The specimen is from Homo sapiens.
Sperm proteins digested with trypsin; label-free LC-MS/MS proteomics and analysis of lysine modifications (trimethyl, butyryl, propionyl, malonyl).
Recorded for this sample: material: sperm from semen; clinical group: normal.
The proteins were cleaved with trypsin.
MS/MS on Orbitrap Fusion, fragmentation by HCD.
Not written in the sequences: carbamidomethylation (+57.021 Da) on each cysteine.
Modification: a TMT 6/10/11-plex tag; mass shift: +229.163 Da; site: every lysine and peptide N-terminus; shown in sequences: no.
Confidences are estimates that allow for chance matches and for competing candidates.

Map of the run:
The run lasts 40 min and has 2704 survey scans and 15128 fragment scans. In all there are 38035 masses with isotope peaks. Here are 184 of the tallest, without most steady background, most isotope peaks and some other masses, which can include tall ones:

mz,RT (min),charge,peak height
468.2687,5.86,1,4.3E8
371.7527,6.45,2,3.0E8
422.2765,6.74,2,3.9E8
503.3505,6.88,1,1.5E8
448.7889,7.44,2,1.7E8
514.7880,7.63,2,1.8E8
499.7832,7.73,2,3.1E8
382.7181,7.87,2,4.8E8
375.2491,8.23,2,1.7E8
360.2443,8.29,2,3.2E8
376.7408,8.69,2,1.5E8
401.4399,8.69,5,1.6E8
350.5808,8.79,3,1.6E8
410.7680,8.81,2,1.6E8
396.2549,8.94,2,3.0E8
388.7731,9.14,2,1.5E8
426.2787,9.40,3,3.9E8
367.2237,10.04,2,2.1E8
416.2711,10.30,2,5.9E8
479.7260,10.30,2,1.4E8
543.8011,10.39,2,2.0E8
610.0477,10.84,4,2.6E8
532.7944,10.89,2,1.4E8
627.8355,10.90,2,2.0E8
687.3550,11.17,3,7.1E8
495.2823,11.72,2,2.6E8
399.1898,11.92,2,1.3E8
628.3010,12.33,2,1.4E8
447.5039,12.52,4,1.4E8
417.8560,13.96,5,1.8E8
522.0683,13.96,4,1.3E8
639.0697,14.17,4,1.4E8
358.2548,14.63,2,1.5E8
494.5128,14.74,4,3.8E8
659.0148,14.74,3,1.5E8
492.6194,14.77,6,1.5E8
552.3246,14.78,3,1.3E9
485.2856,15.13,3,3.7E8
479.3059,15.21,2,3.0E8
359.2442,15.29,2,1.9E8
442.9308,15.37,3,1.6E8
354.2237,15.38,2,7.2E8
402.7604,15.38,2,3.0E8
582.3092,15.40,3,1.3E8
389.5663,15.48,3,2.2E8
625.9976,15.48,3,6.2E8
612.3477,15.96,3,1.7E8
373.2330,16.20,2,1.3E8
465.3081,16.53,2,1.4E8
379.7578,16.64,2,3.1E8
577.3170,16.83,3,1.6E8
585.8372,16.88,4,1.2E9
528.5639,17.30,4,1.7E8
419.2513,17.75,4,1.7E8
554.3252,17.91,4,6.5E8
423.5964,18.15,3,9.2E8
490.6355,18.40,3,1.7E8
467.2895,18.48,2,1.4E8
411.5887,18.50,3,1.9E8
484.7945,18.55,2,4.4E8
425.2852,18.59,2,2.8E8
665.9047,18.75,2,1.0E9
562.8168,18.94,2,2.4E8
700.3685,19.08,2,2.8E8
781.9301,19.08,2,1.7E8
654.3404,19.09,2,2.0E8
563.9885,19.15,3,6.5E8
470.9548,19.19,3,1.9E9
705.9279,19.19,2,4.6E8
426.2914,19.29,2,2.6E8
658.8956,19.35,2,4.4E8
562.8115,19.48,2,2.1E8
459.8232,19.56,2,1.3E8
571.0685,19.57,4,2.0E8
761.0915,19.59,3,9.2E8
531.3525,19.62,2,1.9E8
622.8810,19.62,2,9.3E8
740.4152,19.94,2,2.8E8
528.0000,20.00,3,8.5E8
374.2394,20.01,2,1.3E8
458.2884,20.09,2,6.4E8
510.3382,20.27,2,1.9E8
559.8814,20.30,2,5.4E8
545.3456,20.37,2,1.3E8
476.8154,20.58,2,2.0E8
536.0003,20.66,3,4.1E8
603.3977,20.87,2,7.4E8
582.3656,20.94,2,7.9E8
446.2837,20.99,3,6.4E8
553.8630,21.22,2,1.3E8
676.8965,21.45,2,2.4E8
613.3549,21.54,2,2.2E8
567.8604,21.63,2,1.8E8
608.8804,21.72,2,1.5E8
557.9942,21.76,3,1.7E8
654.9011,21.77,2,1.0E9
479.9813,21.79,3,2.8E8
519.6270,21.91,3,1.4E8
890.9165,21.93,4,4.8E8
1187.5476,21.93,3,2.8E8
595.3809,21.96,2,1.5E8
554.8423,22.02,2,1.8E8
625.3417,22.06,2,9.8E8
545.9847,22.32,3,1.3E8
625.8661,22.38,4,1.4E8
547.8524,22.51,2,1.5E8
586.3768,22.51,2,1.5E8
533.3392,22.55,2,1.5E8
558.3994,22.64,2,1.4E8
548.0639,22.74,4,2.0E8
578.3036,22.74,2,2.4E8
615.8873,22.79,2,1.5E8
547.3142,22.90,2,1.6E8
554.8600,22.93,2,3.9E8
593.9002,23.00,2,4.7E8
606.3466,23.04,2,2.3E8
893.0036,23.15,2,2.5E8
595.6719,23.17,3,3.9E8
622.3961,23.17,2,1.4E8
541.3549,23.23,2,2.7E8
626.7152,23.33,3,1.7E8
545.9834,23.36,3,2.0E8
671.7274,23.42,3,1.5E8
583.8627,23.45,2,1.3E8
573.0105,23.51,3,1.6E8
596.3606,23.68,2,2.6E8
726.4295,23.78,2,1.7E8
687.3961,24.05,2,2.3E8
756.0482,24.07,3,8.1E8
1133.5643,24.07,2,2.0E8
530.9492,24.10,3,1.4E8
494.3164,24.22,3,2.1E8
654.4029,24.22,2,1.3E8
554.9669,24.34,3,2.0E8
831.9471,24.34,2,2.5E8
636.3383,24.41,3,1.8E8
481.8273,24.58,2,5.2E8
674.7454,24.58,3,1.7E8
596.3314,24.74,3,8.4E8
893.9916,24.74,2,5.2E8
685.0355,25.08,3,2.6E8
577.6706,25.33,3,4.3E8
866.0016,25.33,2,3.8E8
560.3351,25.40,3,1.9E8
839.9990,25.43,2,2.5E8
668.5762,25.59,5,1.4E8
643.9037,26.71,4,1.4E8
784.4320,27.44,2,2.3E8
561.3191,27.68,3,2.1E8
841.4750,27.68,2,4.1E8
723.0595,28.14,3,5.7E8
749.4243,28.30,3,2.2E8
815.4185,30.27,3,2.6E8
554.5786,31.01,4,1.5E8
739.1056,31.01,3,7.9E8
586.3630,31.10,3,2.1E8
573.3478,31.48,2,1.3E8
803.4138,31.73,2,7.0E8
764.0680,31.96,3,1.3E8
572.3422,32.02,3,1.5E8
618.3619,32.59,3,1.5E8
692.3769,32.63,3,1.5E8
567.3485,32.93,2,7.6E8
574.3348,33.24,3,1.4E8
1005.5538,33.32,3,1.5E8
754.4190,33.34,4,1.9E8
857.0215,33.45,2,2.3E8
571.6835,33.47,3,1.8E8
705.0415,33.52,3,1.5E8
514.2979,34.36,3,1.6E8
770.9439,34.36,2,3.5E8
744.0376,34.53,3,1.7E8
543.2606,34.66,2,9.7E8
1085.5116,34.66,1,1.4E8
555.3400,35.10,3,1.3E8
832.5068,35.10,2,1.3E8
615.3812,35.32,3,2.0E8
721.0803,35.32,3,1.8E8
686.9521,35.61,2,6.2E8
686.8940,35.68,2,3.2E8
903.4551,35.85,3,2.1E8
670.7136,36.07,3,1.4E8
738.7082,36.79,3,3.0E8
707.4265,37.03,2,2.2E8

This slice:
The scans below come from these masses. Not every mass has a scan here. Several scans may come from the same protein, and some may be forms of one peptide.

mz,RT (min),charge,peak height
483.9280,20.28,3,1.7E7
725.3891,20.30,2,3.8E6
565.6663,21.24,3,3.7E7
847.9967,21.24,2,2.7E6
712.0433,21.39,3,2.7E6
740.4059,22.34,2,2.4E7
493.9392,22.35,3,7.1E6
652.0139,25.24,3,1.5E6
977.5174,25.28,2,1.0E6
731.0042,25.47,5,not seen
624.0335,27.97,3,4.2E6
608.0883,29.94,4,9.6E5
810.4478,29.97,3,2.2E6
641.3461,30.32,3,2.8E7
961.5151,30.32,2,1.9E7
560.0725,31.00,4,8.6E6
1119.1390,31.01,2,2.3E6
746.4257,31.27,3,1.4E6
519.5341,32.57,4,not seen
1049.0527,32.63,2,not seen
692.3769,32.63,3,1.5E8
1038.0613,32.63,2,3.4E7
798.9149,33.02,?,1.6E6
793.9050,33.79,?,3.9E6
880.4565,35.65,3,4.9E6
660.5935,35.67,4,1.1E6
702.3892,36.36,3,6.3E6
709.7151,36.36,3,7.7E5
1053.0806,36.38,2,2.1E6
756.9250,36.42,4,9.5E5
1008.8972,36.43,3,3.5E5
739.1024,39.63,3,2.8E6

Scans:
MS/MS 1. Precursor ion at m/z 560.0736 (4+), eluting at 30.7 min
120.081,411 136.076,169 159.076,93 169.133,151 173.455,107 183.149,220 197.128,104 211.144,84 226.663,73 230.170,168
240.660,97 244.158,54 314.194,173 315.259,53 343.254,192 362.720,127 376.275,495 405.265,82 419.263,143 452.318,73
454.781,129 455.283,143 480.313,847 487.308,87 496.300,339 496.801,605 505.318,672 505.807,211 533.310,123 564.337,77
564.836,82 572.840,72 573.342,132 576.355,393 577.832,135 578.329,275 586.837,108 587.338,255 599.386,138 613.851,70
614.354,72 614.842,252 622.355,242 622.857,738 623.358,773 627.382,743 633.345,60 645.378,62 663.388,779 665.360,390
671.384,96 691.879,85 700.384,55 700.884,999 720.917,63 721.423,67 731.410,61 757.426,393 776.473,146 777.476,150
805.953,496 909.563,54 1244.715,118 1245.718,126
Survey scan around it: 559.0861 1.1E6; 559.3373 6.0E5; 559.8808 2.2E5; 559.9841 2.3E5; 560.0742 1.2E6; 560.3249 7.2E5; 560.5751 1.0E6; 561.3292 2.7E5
ID: unidentified

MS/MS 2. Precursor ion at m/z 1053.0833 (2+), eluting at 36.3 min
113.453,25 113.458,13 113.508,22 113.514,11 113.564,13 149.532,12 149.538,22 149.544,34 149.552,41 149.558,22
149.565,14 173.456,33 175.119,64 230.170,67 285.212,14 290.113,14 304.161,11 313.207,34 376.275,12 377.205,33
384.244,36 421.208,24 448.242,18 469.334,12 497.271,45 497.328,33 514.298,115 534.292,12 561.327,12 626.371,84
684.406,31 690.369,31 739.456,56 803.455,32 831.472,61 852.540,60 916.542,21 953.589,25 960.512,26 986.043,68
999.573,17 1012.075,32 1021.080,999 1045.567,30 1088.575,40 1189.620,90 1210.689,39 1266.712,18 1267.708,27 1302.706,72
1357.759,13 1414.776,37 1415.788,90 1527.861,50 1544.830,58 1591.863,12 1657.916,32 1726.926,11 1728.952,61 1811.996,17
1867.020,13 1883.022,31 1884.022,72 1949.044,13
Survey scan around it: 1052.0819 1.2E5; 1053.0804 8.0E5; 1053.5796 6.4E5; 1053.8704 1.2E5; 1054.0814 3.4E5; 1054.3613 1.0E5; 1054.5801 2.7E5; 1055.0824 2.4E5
ID: M(ox)ALELLTQEFGIPIER
Assignment confidence: very strong
Could also be: none found
Ion assignments: y1 at 175.119; whole tag at 230.170; y2 at 304.161; b1 at 377.205; b2-CH4SO at 384.244; b2 at 448.242; y4-NH3 at 497.271; b3-CH4SO at 497.328; y4 at 514.298; b3 at 561.327; b4-CH4SO at 626.371; y6 at 684.406; b4 at 690.369; b5-CH4SO at 739.456; b5 at 803.455; y7 at 831.472; b6-CH4SO at 852.540; b6 at 916.542; b7-CH4SO at 953.589; y8 at 960.512; b7-H2O at 999.573; precursor-CH4SO²⁺ at 1021.080; y9 at 1088.575; y10 at 1189.620; b9-CH4SO at 1210.689; y11 at 1302.706; b10-CH4SO at 1357.759; b11-CH4SO at 1414.776; y12 at 1415.788; b12-CH4SO at 1527.861; y13 at 1544.830; b12 at 1591.863; y14 at 1657.916; y15 at 1728.952

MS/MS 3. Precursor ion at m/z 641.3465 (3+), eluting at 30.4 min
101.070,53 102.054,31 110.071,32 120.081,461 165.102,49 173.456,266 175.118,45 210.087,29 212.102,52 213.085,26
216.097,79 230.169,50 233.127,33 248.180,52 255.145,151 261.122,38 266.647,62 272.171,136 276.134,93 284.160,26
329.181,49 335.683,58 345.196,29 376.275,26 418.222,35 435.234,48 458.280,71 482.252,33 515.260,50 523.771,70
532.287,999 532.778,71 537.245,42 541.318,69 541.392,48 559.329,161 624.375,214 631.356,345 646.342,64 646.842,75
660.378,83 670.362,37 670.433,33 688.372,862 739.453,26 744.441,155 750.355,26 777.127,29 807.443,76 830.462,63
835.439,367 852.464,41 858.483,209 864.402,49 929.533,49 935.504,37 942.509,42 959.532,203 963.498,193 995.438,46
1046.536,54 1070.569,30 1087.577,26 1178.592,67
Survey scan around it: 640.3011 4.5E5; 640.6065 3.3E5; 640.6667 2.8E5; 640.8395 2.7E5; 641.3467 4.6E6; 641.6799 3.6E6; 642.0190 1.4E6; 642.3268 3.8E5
ID: DLTEFQTNLVPYPR
Assignment confidence: very strong
Could also be: none found
Ion assignments: imm. Q at 101.070; imm. E at 102.054; imm. F at 120.081; y1 at 175.118; int TN at 216.097; whole tag at 230.169; int PY-CO at 233.127; y2-NH3 at 255.145; int PY at 261.122; y4²⁺ at 266.647; y2 at 272.171; int FQ at 276.134; int TNL at 329.181; b1 at 345.196; y3 at 435.234; b2 at 458.280; y4-NH3 at 515.260; y4 at 532.287; b3-H2O at 541.318; b3 at 559.329; y5 at 631.356; a4 at 660.378; b4-H2O at 670.362; b4 at 688.372; y6 at 744.441; a5 at 807.443; b5 at 835.439; y7 at 858.483; a6 at 935.504; y8-NH3 at 942.509; y8 at 959.532; b6 at 963.498; b7-H2O at 1046.536; y9-NH3 at 1070.569; b8 at 1178.592

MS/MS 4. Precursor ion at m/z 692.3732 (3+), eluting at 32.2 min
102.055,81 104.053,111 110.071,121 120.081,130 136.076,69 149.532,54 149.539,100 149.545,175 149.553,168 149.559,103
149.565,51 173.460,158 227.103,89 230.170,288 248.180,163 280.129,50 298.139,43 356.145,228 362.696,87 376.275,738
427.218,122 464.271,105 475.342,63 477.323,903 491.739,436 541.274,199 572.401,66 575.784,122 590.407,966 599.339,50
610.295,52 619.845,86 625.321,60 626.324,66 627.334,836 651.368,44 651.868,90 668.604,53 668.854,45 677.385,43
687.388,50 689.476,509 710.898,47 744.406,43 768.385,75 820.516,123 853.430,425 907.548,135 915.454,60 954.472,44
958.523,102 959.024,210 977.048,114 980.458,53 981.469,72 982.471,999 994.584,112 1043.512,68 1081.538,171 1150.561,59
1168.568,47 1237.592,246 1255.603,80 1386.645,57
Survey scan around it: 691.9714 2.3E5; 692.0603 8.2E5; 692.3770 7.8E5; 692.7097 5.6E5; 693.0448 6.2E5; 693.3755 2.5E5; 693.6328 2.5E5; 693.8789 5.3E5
ID: SFYPEEVSSMVLTK
Assignment confidence: very strong
Could also be: none found
Ion assignments: imm. E at 102.055; imm. M at 104.053; imm. F at 120.081; imm. Y at 136.076; int PE at 227.103; whole tag at 230.170; int PEE at 356.145; y1 at 376.275; b2 at 464.271; y2 at 477.323; y3-H2O at 572.401; y3 at 590.407; a3 at 599.339; b3 at 627.334; y4 at 689.476; y5 at 820.516; b5 at 853.430; y6 at 907.548; a6 at 954.472; b6 at 982.471; y7 at 994.584; b7 at 1081.538; b8-H2O at 1150.561; b8 at 1168.568; b9-H2O at 1237.592; b9 at 1255.603; b10 at 1386.645

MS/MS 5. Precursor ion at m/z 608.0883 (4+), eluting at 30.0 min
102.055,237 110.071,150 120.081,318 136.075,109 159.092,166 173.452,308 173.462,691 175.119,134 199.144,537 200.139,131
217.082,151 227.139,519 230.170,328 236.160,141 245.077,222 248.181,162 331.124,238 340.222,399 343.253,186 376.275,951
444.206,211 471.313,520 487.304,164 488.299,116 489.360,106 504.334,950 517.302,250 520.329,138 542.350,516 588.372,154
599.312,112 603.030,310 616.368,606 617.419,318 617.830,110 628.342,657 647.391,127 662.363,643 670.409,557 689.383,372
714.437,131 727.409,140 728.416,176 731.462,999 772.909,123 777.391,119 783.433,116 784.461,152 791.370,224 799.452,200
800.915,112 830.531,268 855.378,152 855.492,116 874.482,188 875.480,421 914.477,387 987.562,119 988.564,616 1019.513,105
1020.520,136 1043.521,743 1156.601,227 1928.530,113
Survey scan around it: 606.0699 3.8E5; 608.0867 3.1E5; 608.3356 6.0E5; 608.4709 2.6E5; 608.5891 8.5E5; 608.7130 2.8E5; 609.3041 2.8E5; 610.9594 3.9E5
ID: LQAQEDEISENLVNIQK
Assignment confidence: very strong
Could also be: none found
Ion assignments: imm. E at 102.055; whole tag at 230.170; int SEN at 331.124; b1 at 343.253; y1 at 376.275; int ISEN at 444.206; b2 at 471.313; y2-NH3 at 487.304; y2 at 504.334; b3 at 542.350; y3 at 617.419; b4 at 670.409; y4-NH3 at 714.437; y4 at 731.462; b5 at 799.452; y5 at 830.531; b6 at 914.477; b7 at 1043.521; b8 at 1156.601

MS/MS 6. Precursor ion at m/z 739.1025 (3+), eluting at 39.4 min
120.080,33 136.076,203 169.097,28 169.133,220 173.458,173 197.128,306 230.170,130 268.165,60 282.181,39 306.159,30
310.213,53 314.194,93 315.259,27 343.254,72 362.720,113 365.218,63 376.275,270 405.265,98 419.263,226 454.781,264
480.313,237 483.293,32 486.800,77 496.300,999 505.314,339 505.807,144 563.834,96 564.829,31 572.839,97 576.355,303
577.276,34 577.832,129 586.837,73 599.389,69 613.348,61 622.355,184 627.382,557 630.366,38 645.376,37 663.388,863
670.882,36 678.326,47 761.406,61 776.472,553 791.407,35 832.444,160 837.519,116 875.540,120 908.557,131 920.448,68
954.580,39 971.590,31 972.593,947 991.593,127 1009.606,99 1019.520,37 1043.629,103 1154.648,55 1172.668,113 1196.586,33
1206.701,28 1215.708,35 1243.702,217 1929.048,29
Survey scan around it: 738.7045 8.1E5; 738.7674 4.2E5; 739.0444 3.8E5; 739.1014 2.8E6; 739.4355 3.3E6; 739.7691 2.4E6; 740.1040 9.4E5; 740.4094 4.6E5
ID: IHFPLATYAPVISAEK
Assignment confidence: very strong
Could also be: none found
Ion assignments: imm. F at 120.080; imm. Y at 136.076; int AP at 169.097; int PV-CO at 169.133; int PV at 197.128; whole tag at 230.170; int APV at 268.165; int PLA at 282.181; int PVI at 310.213; b3²⁺ at 314.194; a1 at 315.259; b1 at 343.254; b4²⁺ at 362.720; y1 at 376.275; b5²⁺ at 419.263; b6²⁺ at 454.781; b2 at 480.313; y7²⁺ at 486.800; b7-H2O²⁺ at 496.300; y2 at 505.314; y3 at 576.355; b8-H2O²⁺ at 577.832; b8²⁺ at 586.837; a3 at 599.389; b9-H2O²⁺ at 613.348; b9²⁺ at 622.355; b3 at 627.382; y4-H2O at 645.376; y4 at 663.388; b10²⁺ at 670.882; y5 at 776.472; b5 at 837.519; y6 at 875.540; b6 at 908.557; y7-H2O at 954.580; y7 at 972.593; b7-H2O at 991.593; b7 at 1009.606; y8 at 1043.629; b8-H2O at 1154.648; b8 at 1172.668; y9 at 1206.701; a9 at 1215.708; b9 at 1243.702

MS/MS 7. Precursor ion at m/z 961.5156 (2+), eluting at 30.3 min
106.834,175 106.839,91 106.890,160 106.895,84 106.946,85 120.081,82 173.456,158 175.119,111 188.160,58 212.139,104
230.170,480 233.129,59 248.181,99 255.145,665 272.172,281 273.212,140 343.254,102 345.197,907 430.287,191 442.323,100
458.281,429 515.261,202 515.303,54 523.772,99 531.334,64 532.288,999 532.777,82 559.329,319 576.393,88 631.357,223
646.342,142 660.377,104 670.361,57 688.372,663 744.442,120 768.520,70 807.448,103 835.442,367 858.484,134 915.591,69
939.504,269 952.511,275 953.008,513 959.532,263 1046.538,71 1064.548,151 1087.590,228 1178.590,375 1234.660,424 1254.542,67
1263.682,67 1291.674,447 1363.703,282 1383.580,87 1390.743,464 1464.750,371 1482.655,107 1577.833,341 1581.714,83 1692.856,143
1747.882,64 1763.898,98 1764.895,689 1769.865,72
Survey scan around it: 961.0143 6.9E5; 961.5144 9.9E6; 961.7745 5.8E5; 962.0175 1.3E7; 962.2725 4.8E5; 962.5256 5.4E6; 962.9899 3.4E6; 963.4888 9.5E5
The same neutral mass as scan 3, in a different charge state and at about the same time. Shared peaks include scan 3's b8, y1, y2, y4, y5, y6, y7 and y8.
ID: DLTEFQTNLVPYPR
Assignment confidence: very strong
Could also be: none found
Ion assignments: imm. F at 120.081; y1 at 175.119; whole tag at 230.170; y2-NH3 at 255.145; y2 at 272.172; b1 at 345.197; a2 at 430.287; b2 at 458.281; y4-NH3 at 515.261; a3 at 531.334; y4 at 532.288; b3 at 559.329; y5 at 631.357; a4 at 660.377; b4-H2O at 670.361; b4 at 688.372; y6 at 744.442; a5 at 807.448; b5 at 835.442; y7 at 858.484; precursor-H2O²⁺ at 952.511; precursor-NH3²⁺ at 953.008; y8 at 959.532; b7-H2O at 1046.538; b7 at 1064.548; y9 at 1087.590; b8 at 1178.590; y10 at 1234.660; a9 at 1263.682; b9 at 1291.674; y11 at 1363.703; b10 at 1390.743; y12 at 1464.750; y13 at 1577.833

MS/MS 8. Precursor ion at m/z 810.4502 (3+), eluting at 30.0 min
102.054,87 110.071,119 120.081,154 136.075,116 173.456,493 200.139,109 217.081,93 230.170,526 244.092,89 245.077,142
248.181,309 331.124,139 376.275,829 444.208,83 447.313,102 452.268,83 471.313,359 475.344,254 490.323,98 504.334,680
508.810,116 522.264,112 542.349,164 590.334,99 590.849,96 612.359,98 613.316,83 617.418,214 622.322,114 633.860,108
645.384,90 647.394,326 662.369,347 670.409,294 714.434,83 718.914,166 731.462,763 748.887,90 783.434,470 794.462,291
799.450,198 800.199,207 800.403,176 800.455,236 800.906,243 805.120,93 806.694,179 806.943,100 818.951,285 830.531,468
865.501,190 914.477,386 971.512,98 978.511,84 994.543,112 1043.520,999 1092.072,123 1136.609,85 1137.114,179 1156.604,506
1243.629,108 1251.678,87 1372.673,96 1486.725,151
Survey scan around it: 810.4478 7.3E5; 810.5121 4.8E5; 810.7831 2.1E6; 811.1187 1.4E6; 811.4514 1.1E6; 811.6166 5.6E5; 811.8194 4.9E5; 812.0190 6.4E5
The same neutral mass as scan 5, at another charge and at about the same time. Shared peaks include scan 5's b6, b7, b8, y1, y2, y3, y4 and y5.
ID: LQAQEDEISENLVNIQK
Assignment confidence: very strong
Could also be: none found
Ion assignments: imm. E at 102.054; int SE at 217.081; whole tag at 230.170; int EN at 244.092; int ED at 245.077; int SEN at 331.124; y1 at 376.275; int ISEN at 444.208; b2 at 471.313; y2 at 504.334; b3 at 542.349; y3 at 617.418; b4 at 670.409; y4-NH3 at 714.434; y4 at 731.462; b5 at 799.450; y12-H2O²⁺ at 806.943; y5 at 830.531; b6 at 914.477; b7 at 1043.520; b8 at 1156.604; b9 at 1243.629; b10 at 1372.673; b11 at 1486.725

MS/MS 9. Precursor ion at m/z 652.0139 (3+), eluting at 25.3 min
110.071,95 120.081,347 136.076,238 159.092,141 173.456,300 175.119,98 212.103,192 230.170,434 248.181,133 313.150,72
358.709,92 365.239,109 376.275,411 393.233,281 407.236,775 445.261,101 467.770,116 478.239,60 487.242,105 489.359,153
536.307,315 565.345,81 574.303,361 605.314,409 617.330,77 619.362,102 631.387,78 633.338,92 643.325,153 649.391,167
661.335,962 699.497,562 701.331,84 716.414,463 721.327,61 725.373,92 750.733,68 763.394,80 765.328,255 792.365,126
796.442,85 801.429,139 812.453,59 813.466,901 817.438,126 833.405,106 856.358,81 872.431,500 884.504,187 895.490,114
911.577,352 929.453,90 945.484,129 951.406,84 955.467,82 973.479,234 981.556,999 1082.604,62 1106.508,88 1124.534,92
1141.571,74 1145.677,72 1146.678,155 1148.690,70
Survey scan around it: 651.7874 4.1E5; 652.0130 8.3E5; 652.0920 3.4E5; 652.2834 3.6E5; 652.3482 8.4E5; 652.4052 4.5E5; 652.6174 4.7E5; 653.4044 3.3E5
ID: SQESPNTPAPPLSMLR
Assignment confidence: very strong
Could also be: none found
Ion assignments: y1 at 175.119; int PN at 212.103; whole tag at 230.170; int PNT at 313.150; y6²⁺ at 358.709; y7²⁺ at 407.236; b2 at 445.261; b3 at 574.303; y5 at 619.362; a4 at 633.338; b4-H2O at 643.325; b4 at 661.335; y6 at 716.414; y7-NH3 at 796.442; y7 at 813.466; b6 at 872.431; y8 at 884.504; a7 at 945.484; b7-H2O at 955.467; b7 at 973.479; y9 at 981.556; y10 at 1082.604; b9-NH3 at 1124.534; b9 at 1141.571

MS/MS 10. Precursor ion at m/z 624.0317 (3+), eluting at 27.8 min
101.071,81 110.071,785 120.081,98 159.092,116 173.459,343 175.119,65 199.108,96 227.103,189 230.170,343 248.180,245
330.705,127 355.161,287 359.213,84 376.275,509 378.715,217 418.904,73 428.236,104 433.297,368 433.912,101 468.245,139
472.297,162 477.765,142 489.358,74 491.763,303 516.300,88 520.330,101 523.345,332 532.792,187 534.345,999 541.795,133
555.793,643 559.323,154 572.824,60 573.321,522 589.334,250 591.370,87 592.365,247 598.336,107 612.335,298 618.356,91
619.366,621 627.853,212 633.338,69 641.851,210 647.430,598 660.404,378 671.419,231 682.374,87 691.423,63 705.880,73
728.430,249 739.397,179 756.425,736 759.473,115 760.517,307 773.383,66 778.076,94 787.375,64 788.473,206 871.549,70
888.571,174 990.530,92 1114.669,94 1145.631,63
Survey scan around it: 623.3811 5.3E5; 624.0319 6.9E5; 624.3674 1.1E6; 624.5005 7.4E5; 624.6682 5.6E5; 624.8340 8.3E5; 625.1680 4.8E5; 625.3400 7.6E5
ID: Q(deam)LFHPEQLITGK
Assignment confidence: strong
Could also be: Q(deam)IFHPEQLITGK (very weak)
Ion assignments (top candidate): imm. Q at 101.071; imm. H at 110.071; imm. F at 120.081; int PE-CO at 199.108; int PE at 227.103; whole tag at 230.170; int PEQ at 355.161; b1 at 359.213; y1 at 376.275; b4²⁺ at 378.715; y2 at 433.297; int PEQL at 468.245; b2 at 472.297; b6²⁺ at 491.763; y3 at 534.345; b7²⁺ at 555.793; a3 at 591.370; b8²⁺ at 612.335; precursor-NH3³⁺ at 618.356; b3 at 619.366; y4 at 647.430; int PEQLIT at 682.374; a4 at 728.430; b4-NH3 at 739.397; b4 at 756.425; y5 at 760.517; y6-NH3 at 871.549; y6 at 888.571; y8 at 1114.669

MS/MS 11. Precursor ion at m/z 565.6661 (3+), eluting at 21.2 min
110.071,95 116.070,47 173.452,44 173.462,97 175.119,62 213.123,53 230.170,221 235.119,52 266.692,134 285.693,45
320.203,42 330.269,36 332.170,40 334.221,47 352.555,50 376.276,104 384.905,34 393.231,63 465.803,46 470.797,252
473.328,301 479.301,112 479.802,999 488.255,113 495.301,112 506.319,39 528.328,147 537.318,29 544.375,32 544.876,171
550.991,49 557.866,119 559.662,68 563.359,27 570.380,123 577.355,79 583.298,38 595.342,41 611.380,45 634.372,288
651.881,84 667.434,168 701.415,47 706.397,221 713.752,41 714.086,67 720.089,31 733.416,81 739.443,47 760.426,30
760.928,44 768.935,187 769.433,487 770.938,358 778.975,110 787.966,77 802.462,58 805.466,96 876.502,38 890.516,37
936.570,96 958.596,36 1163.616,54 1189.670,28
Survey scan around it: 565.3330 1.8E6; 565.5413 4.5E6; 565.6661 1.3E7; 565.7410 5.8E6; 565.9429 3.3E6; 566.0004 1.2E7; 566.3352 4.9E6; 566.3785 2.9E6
ID: YLAEVATGEKR
Assignment confidence: very strong
Could also be: none found
Ion assignments: y1 at 175.119; whole tag at 230.170; y2²⁺ at 266.692; b1 at 393.231; y7²⁺ at 495.301; b2 at 506.319; precursor-H2O³⁺ at 559.662; b3 at 577.355; y9²⁺ at 595.342; y10²⁺ at 651.881; y4-NH3 at 701.415; b4 at 706.397; y5-NH3 at 802.462; b5 at 805.466; b6 at 876.502; b9 at 1163.616; y9 at 1189.670

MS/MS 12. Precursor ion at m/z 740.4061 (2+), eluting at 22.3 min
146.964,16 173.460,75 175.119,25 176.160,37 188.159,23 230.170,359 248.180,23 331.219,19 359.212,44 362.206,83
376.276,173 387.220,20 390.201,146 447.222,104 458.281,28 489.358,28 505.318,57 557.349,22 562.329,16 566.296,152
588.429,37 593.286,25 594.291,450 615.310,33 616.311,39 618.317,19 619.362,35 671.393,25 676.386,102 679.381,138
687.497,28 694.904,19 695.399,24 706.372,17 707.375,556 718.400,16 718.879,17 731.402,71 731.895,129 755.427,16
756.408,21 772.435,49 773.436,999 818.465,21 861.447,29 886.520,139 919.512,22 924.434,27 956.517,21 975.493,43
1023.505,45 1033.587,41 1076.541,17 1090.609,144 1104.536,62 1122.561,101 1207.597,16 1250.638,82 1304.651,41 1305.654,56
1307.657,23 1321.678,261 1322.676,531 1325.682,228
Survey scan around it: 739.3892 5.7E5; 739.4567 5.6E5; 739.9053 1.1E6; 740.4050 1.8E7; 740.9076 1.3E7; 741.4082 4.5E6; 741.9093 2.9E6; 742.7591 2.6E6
ID: CGFLPGNEK
Assignment confidence: very strong
Could also be: none found
Ion assignments: whole tag at 230.170; a1 at 362.206; y1 at 376.276; y5²⁺ at 387.220; b1 at 390.201; b2 at 447.222; y2 at 505.318; a3 at 566.296; b3 at 594.291; y3 at 619.362; y4 at 676.386; a4 at 679.381; b4 at 707.375; precursor-H2O²⁺ at 731.402; precursor-NH3²⁺ at 731.895; y5-H2O at 755.427; y5-NH3 at 756.408; y5 at 773.436; b6 at 861.447; y6 at 886.520; b7 at 975.493; y7 at 1033.587; a8 at 1076.541; y8 at 1090.609; b8 at 1104.536

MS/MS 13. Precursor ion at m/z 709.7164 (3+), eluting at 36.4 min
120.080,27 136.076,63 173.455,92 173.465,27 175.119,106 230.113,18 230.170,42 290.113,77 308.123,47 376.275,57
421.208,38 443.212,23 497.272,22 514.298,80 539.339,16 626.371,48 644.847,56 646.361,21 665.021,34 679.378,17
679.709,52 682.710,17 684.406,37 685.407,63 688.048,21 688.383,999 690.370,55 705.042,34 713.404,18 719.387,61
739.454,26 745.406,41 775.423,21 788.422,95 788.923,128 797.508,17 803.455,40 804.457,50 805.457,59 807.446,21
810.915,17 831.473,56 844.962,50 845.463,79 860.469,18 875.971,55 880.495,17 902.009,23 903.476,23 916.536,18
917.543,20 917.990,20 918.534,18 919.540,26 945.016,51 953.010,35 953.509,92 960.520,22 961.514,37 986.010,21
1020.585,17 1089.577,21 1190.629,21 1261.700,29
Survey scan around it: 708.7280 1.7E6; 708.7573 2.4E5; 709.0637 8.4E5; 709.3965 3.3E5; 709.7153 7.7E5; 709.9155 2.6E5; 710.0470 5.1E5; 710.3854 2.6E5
Compared with scan 2, this peptide measures about 21.98 Da heavier. The peaks in common include that scan's b4, b5, b6, y1, y4, y6 and y7.
ID: M(ox)ALELLTQEFGIPIER and a sodium ion in place of a proton (+21.982 Da), position not fixed by the fragments
Assignment confidence: strong
Could also be: none found
Ion assignments: imm. F at 120.080; y1 at 175.119; whole tag at 230.170; y4-NH3 at 497.272; y4 at 514.298; b4-CH4SO at 626.371; y6 at 684.406; precursor-CH4SO³⁺ at 688.383; b4 at 690.370; y12²⁺ at 719.387; b5-CH4SO at 739.454; b5 at 803.455; y7 at 831.473; y15²⁺ at 875.971; b6 at 916.536; b6+i at 917.543

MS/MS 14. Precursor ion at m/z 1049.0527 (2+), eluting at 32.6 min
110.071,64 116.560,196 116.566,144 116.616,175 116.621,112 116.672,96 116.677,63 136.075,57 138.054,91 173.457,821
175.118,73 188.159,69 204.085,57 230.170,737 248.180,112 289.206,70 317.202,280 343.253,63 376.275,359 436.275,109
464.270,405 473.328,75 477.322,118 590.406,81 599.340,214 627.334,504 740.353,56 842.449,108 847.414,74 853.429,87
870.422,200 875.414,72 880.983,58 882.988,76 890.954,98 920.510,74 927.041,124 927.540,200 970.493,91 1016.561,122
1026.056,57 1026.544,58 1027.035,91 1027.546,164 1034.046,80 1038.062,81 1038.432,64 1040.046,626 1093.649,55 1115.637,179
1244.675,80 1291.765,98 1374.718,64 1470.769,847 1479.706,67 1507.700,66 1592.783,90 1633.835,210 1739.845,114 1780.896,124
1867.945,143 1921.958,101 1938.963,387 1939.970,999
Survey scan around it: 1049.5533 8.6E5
Relative to scan 4, the neutral mass is about 21.99 Da heavier. The peaks in common include scan 4's b2, b3, b5, y1, y2 and y3.
ID: SFYPEEVSSMVLTK + a sodium ion in place of a proton (+21.982 Da) (site open)
Assignment confidence: strong
Could also be: none found
Ion assignments: imm. Y at 136.075; whole tag at 230.170; a1 at 289.206; b1 at 317.202; y1 at 376.275; a2 at 436.275; b2 at 464.270; y2 at 477.322; y3 at 590.406; a3 at 599.340; b3 at 627.334; b5 at 853.429; y13²⁺ at 890.954; precursor-H2O²⁺ at 1040.046; y8 at 1093.649; y9 at 1244.675; y11 at 1470.769; a11 at 1479.706; b11 at 1507.700; y12 at 1633.835; y13 at 1780.896

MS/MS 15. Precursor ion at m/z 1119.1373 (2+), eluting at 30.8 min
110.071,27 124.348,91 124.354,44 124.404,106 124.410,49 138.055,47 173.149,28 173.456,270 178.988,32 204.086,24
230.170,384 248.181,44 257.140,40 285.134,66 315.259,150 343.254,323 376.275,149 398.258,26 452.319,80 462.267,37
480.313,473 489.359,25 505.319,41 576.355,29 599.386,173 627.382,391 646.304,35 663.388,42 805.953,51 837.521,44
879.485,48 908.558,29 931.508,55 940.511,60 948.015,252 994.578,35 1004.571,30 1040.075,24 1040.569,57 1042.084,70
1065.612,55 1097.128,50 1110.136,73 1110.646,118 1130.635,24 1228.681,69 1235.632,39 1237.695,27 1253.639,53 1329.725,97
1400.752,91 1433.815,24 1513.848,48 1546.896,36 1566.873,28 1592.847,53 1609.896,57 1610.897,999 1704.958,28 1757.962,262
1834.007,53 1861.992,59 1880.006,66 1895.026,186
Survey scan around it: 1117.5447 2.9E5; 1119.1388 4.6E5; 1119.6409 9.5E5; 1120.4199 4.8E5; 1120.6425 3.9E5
ID: unidentified

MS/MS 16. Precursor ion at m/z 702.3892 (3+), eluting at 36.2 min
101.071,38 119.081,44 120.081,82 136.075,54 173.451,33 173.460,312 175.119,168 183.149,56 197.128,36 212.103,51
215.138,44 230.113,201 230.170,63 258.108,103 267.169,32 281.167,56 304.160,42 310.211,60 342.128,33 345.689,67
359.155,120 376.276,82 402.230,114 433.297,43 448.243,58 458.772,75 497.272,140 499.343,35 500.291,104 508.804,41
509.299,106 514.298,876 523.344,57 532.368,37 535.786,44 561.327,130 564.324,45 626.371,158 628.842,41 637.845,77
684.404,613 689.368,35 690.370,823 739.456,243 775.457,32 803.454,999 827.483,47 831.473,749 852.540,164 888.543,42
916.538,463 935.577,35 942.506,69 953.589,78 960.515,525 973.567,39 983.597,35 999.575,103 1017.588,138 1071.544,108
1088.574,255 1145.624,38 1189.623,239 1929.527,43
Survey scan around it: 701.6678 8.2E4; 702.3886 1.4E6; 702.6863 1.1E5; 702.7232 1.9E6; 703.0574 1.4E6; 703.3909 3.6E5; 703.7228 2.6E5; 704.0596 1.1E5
The same neutral mass as scan 2, at another charge and at about the same time. The peaks in common include scan 2's y1, y2, y4, y6, y7, y8, y9 and y10.
ID: M(ox)ALELLTQEFGIPIER
Assignment confidence: very strong
Could also be: none found
Ion assignments: imm. Q at 101.071; imm. F at 120.081; y1 at 175.119; int LT-H2O at 197.128; int TQ-H2O at 212.103; int LT at 215.138; int TQ at 230.113; whole tag at 230.170; int QE at 258.108; y2 at 304.160; int TQE at 359.155; b2 at 448.243; y4-NH3 at 497.272; y4 at 514.298; y9-H2O²⁺ at 535.786; b3 at 561.327; b4-CH4SO at 626.371; y6 at 684.404; b4 at 690.370; b5-CH4SO at 739.456; a5 at 775.457; b5 at 803.454; y7 at 831.473; b6-CH4SO at 852.540; a6 at 888.543; b6 at 916.538; y8-H2O at 942.506; b7-CH4SO at 953.589; y8 at 960.515; b7-H2O at 999.575; b7 at 1017.588; y9-NH3 at 1071.544; y9 at 1088.574; y10 at 1189.623

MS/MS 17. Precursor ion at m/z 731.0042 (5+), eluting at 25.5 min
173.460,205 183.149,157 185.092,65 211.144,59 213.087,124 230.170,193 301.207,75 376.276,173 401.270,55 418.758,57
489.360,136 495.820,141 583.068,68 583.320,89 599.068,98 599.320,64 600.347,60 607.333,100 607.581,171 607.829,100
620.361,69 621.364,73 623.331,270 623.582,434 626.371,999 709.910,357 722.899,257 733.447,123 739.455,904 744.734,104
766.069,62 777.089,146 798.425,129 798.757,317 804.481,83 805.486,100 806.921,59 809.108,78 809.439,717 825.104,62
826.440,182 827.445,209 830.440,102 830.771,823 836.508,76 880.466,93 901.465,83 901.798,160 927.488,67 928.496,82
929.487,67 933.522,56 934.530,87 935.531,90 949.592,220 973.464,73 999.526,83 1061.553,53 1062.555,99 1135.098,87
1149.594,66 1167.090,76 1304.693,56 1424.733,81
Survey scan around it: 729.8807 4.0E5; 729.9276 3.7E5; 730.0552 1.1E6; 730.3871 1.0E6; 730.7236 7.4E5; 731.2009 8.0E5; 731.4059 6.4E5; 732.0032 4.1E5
ID: APLDIPIPDPPPKDDEM(ox)ETDKQEK
Assignment confidence: strong
Could also be: none found
Ion assignments: whole tag at 230.170; b1 at 301.207; y1 at 376.276; y4²⁺ at 495.820; b4 at 626.371; b5 at 739.455; y13³⁺ at 766.069; y14³⁺ at 798.425; y14³⁺+i at 798.757; y15³⁺ at 830.771; b6 at 836.508; y17³⁺ at 901.465; y17³⁺+i at 901.798; b7 at 949.592

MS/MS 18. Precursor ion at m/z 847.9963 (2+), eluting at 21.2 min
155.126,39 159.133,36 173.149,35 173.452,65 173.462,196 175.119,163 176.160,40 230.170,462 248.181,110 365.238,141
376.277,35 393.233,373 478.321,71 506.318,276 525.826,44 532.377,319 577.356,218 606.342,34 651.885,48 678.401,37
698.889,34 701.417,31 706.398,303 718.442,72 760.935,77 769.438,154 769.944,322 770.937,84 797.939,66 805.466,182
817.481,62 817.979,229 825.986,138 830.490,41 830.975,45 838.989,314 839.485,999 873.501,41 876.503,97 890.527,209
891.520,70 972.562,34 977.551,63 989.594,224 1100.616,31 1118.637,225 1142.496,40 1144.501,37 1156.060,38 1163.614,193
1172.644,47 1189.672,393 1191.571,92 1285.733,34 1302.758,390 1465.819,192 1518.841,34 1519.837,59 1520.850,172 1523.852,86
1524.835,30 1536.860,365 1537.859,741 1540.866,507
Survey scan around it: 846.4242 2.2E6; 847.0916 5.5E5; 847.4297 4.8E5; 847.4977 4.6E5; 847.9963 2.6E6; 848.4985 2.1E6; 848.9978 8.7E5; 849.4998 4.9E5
The same neutral mass as scan 11, at another charge and at about the same time. Shared peaks include scan 11's b3, b4, b5, b6, b9, y1, y9 and y10²⁺.
ID: YLAEVATGEKR
Assignment confidence: very strong
Could also be: none found
Ion assignments: y1 at 175.119; whole tag at 230.170; a1 at 365.238; b1 at 393.233; a2 at 478.321; b2 at 506.318; y2 at 532.377; b3 at 577.356; y10²⁺ at 651.885; a4 at 678.401; y4-NH3 at 701.417; b4 at 706.398; y4 at 718.442; b10²⁺ at 760.935; b5 at 805.466; precursor-H2O²⁺ at 838.989; precursor-NH3²⁺ at 839.485; y6-NH3 at 873.501; b6 at 876.503; y6 at 890.527; y7-NH3 at 972.562; b7 at 977.551; y7 at 989.594; y8-H2O at 1100.616; y8 at 1118.637; b9 at 1163.614; y9-NH3 at 1172.644; y9 at 1189.672; y10-NH3 at 1285.733; y10 at 1302.758

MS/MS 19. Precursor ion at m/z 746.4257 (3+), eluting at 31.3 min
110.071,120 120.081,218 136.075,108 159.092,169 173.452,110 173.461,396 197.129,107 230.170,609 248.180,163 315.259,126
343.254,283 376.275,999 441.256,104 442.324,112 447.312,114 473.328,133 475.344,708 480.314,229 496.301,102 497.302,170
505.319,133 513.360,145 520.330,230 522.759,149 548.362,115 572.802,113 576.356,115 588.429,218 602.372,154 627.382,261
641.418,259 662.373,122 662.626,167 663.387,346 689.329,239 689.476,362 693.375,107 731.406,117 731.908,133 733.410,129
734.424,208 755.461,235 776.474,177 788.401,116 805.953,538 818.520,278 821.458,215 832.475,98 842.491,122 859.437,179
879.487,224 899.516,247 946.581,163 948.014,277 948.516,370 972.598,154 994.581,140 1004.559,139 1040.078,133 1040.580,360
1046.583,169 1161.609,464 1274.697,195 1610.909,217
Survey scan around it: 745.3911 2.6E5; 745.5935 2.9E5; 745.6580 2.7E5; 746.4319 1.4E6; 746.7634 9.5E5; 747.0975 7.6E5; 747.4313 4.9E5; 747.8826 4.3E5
ID: no reliable match

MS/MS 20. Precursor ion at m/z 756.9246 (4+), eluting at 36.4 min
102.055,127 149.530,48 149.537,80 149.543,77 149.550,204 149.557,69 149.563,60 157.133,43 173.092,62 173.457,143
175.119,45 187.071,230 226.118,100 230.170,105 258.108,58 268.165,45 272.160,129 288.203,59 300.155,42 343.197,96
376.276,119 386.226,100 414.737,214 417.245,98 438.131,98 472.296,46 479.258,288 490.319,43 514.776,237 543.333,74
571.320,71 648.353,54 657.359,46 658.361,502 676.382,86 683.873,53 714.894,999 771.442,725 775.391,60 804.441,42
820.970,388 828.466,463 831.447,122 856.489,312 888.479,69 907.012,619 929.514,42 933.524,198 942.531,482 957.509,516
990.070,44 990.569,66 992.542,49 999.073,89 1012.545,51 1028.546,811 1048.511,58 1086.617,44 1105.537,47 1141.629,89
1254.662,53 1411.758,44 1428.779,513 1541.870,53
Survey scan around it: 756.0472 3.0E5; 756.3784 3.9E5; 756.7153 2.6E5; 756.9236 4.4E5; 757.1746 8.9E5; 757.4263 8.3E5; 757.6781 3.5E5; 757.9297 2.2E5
ID: EIADLGEALATAVIPQWQKDELR
Assignment confidence: very strong
Could also be: none found
Ion assignments: imm. E at 102.055; int AT at 173.092; y1 at 175.119; int AD at 187.071; int PQ at 226.118; whole tag at 230.170; int GEA at 258.108; int TAV at 272.160; y2 at 288.203; int IAD at 300.155; int ATAV at 343.197; y3 at 417.245; b2 at 472.296; b3 at 543.333; y8-H2O²⁺ at 657.359; b4 at 658.361; y9²⁺ at 714.894; b5 at 771.442; y11²⁺ at 820.970; b6 at 828.466; y12²⁺ at 856.489; y13²⁺ at 907.012; a7 at 929.514; y14-H2O²⁺ at 933.524; y14²⁺ at 942.531; b7 at 957.509; y15-H2O²⁺ at 990.070; y15-H2O²⁺+i at 990.569; y15²⁺ at 999.073; int PQWQKD at 1012.545; b8 at 1028.546; b9 at 1141.629; y9-NH3 at 1411.758; y9 at 1428.779; y10 at 1541.870

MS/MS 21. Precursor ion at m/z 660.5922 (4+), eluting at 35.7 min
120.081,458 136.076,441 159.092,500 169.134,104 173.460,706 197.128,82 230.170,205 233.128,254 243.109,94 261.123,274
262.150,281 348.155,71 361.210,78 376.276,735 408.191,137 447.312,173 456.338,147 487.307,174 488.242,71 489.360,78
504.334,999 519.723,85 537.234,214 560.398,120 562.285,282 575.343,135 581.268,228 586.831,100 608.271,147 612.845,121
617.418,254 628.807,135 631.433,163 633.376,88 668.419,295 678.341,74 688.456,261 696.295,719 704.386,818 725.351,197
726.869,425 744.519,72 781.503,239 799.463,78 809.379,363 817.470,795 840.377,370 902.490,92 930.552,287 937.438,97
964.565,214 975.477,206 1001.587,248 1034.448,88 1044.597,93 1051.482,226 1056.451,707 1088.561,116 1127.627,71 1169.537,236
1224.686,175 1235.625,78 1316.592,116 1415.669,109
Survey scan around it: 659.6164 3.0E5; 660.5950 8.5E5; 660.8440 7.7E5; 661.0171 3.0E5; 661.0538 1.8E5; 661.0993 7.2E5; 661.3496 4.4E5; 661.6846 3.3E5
ID: MSNYDTDLFVPYFEAIQK
Assignment confidence: very strong
Could also be: none found
Ion assignments: imm. F at 120.081; imm. Y at 136.076; whole tag at 230.170; int FEA at 348.155; b1 at 361.210; y1 at 376.276; int PYF at 408.191; y2-NH3 at 487.307; y2 at 504.334; int PYFE at 537.234; b3 at 562.285; int PYFEA at 608.271; y8²⁺ at 612.845; y3 at 617.418; y4 at 688.456; b4 at 725.351; b5 at 840.377; y6 at 964.565; b7 at 1056.451; y7 at 1127.627; b8 at 1169.537; y8 at 1224.686; b9 at 1316.592; b10 at 1415.669
Probable co-eluting peptide: TAMNVNDLFLAIAK/3 at m/z 660.39, with y2 at 447.312; y3 at 560.398; y4 at 631.433; y5 at 744.519; b7 at 975.477; b8 at 1088.561; b9 at 1235.625

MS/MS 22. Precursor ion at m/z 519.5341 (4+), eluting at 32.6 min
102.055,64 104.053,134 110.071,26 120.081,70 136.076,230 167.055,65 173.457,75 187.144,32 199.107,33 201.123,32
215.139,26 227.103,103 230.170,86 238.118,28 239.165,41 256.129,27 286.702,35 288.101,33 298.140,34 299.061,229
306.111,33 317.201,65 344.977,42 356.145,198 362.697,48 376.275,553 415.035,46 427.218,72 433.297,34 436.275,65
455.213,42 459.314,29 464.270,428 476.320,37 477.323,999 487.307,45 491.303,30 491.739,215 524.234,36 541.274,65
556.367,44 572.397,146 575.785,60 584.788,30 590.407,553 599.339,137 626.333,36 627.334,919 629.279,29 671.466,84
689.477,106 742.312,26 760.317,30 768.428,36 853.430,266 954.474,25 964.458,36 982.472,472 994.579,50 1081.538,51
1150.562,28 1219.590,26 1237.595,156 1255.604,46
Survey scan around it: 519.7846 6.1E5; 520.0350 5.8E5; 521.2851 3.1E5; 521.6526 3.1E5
Same neutral mass as scan 4, at another charge and at about the same time. The peaks in common include that scan's b6, b7, b9, y1, y2, y3, y4 and y7.
ID: SFYPEEVSSMVLTK
Assignment confidence: very strong
Could also be: none found
Ion assignments: imm. E at 102.055; imm. M at 104.053; imm. F at 120.081; imm. Y at 136.076; int LT-CO at 187.144; int PE-CO at 199.107; int LT at 215.139; int PE at 227.103; whole tag at 230.170; y2²⁺ at 239.165; y3-H2O²⁺ at 286.702; int SSM-H2O at 288.101; int SSM at 306.111; b1 at 317.201; int PEE at 356.145; y1 at 376.275; a2 at 436.275; int PEEV at 455.213; y2-H2O at 459.314; b2 at 464.270; y2 at 477.323; y3-H2O at 572.397; y3 at 590.407; a3 at 599.339; b3 at 627.334; int PEEVSS at 629.279; y4-H2O at 671.466; y4 at 689.477; b5 at 853.430; a6 at 954.474; b6-H2O at 964.458; b6 at 982.472; y7 at 994.579; b7 at 1081.538; b8-H2O at 1150.562; b9-H2O at 1237.595; b9 at 1255.604

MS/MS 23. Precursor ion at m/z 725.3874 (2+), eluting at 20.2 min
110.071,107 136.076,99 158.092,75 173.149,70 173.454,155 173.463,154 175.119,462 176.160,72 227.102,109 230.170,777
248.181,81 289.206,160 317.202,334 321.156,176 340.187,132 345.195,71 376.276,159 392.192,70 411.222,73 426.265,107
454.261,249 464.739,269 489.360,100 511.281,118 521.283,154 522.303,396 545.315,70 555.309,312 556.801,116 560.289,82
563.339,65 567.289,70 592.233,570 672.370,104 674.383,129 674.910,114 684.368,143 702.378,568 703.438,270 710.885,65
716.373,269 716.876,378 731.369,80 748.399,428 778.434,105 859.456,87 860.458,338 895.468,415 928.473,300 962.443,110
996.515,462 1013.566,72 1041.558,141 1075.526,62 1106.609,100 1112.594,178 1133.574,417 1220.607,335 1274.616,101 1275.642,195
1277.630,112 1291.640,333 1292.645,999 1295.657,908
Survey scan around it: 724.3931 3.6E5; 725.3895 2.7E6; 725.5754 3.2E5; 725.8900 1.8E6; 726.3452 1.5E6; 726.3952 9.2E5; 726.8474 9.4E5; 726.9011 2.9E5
ID: SHTFPELAYR
Assignment confidence: very strong
Could also be: none found
Ion assignments: imm. H at 110.071; imm. Y at 136.076; y1-NH3 at 158.092; y1 at 175.119; int PE at 227.102; whole tag at 230.170; a1 at 289.206; b1 at 317.202; y2-NH3 at 321.156; int PEL at 340.187; y3-NH3 at 392.192; int PELA at 411.222; a2 at 426.265; b2 at 454.261; b6²⁺ at 464.739; b7²⁺ at 521.283; y4 at 522.303; b3 at 555.309; b8²⁺ at 556.801; y9²⁺ at 567.289; a4 at 674.383; b4-H2O at 684.368; b4 at 702.378; precursor-NH3²⁺ at 716.876; y6-NH3 at 731.369; y6 at 748.399; y7 at 895.468; b6 at 928.473; y8 at 996.515; a7 at 1013.566; b7 at 1041.558; b8 at 1112.594; y9 at 1133.574
Probable co-eluting peptide: DSQICELK/2 at m/z 725.90, with y1 at 376.276; y2 at 489.360; b3 at 560.289; y4 at 778.434; b6 at 962.443; b7 at 1075.526; y7 at 1106.609

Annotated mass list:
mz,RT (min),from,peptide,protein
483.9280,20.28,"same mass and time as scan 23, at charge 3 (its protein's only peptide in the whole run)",SHTFPELAYR,FARSB (rests on one peptide)
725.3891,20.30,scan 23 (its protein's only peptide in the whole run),SHTFPELAYR,FARSB (rests on one peptide)
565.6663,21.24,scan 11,YLAEVATGEKR,YWHAG
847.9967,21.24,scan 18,YLAEVATGEKR,YWHAG
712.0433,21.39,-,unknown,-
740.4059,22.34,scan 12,CGFLPGNEK,PSME2
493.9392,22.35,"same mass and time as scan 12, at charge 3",CGFLPGNEK,PSME2
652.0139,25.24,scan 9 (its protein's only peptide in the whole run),SQESPNTPAPPLSMLR,UBXN11 (rests on one peptide)
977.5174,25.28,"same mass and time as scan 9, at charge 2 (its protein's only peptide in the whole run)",SQESPNTPAPPLSMLR,UBXN11 (rests on one peptide)
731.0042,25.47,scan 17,APLDIPIPDPPPKDDEM(ox)ETDKQEK,PSME2
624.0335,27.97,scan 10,Q(deam)LFHPEQLITGK,TUBA3C (or a close relative)
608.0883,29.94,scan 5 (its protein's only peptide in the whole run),LQAQEDEISENLVNIQK,CCDC159 (rests on one peptide)
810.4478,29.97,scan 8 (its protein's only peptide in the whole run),LQAQEDEISENLVNIQK,CCDC159 (rests on one peptide)
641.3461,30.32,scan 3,DLTEFQTNLVPYPR,TUBA3C (or a close relative)
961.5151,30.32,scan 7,DLTEFQTNLVPYPR,TUBA3C (or a close relative)
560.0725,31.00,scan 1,unknown,-
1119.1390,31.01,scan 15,unknown,-
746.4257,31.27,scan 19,unknown,-
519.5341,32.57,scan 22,SFYPEEVSSMVLTK,HSPA8
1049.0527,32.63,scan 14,"SFYPEEVSSMVLTK and a sodium ion in place of a proton (+21.982 Da), position not fixed by the fragments",HSPA8
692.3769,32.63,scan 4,SFYPEEVSSMVLTK,HSPA8
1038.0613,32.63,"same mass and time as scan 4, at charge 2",SFYPEEVSSMVLTK,HSPA8
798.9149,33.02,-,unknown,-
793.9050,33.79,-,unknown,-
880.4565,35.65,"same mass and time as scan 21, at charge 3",MSNYDTDLFVPYFEAIQK,AARS1
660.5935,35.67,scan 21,MSNYDTDLFVPYFEAIQK,AARS1
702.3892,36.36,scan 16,M(ox)ALELLTQEFGIPIER,AARS1
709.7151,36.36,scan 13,M(ox)ALELLTQEFGIPIER + a sodium ion in place of a proton (+21.982 Da) (site open),AARS1
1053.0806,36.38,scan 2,M(ox)ALELLTQEFGIPIER,AARS1
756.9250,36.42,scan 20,EIADLGEALATAVIPQWQKDELR,AARS1
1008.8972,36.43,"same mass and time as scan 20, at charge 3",EIADLGEALATAVIPQWQKDELR,AARS1
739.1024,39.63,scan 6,IHFPLATYAPVISAEK,TUBA3C (or a close relative)

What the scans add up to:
- Scans 2, 13, 16, 20 and 21: 3 peptides of Alanine--tRNA ligase, cytoplasmic (AARS1, P49588). These scans cover residues 117-132, 255-272 and 794-816 of its 968 residues.
- Scans 3, 6, 7 and 10: 3 peptides of Tubulin alpha-3C chain (TUBA3C, P0DPH7). These scans cover residues 85-96 and 251-280 of its 450 residues. Each could also come from a close relative.
- Scans 12 and 17: 2 peptides of Proteasome activator complex subunit 2 (PSME2, Q9UL46). These scans cover residues 62-85 and 91-99 of its 239 residues.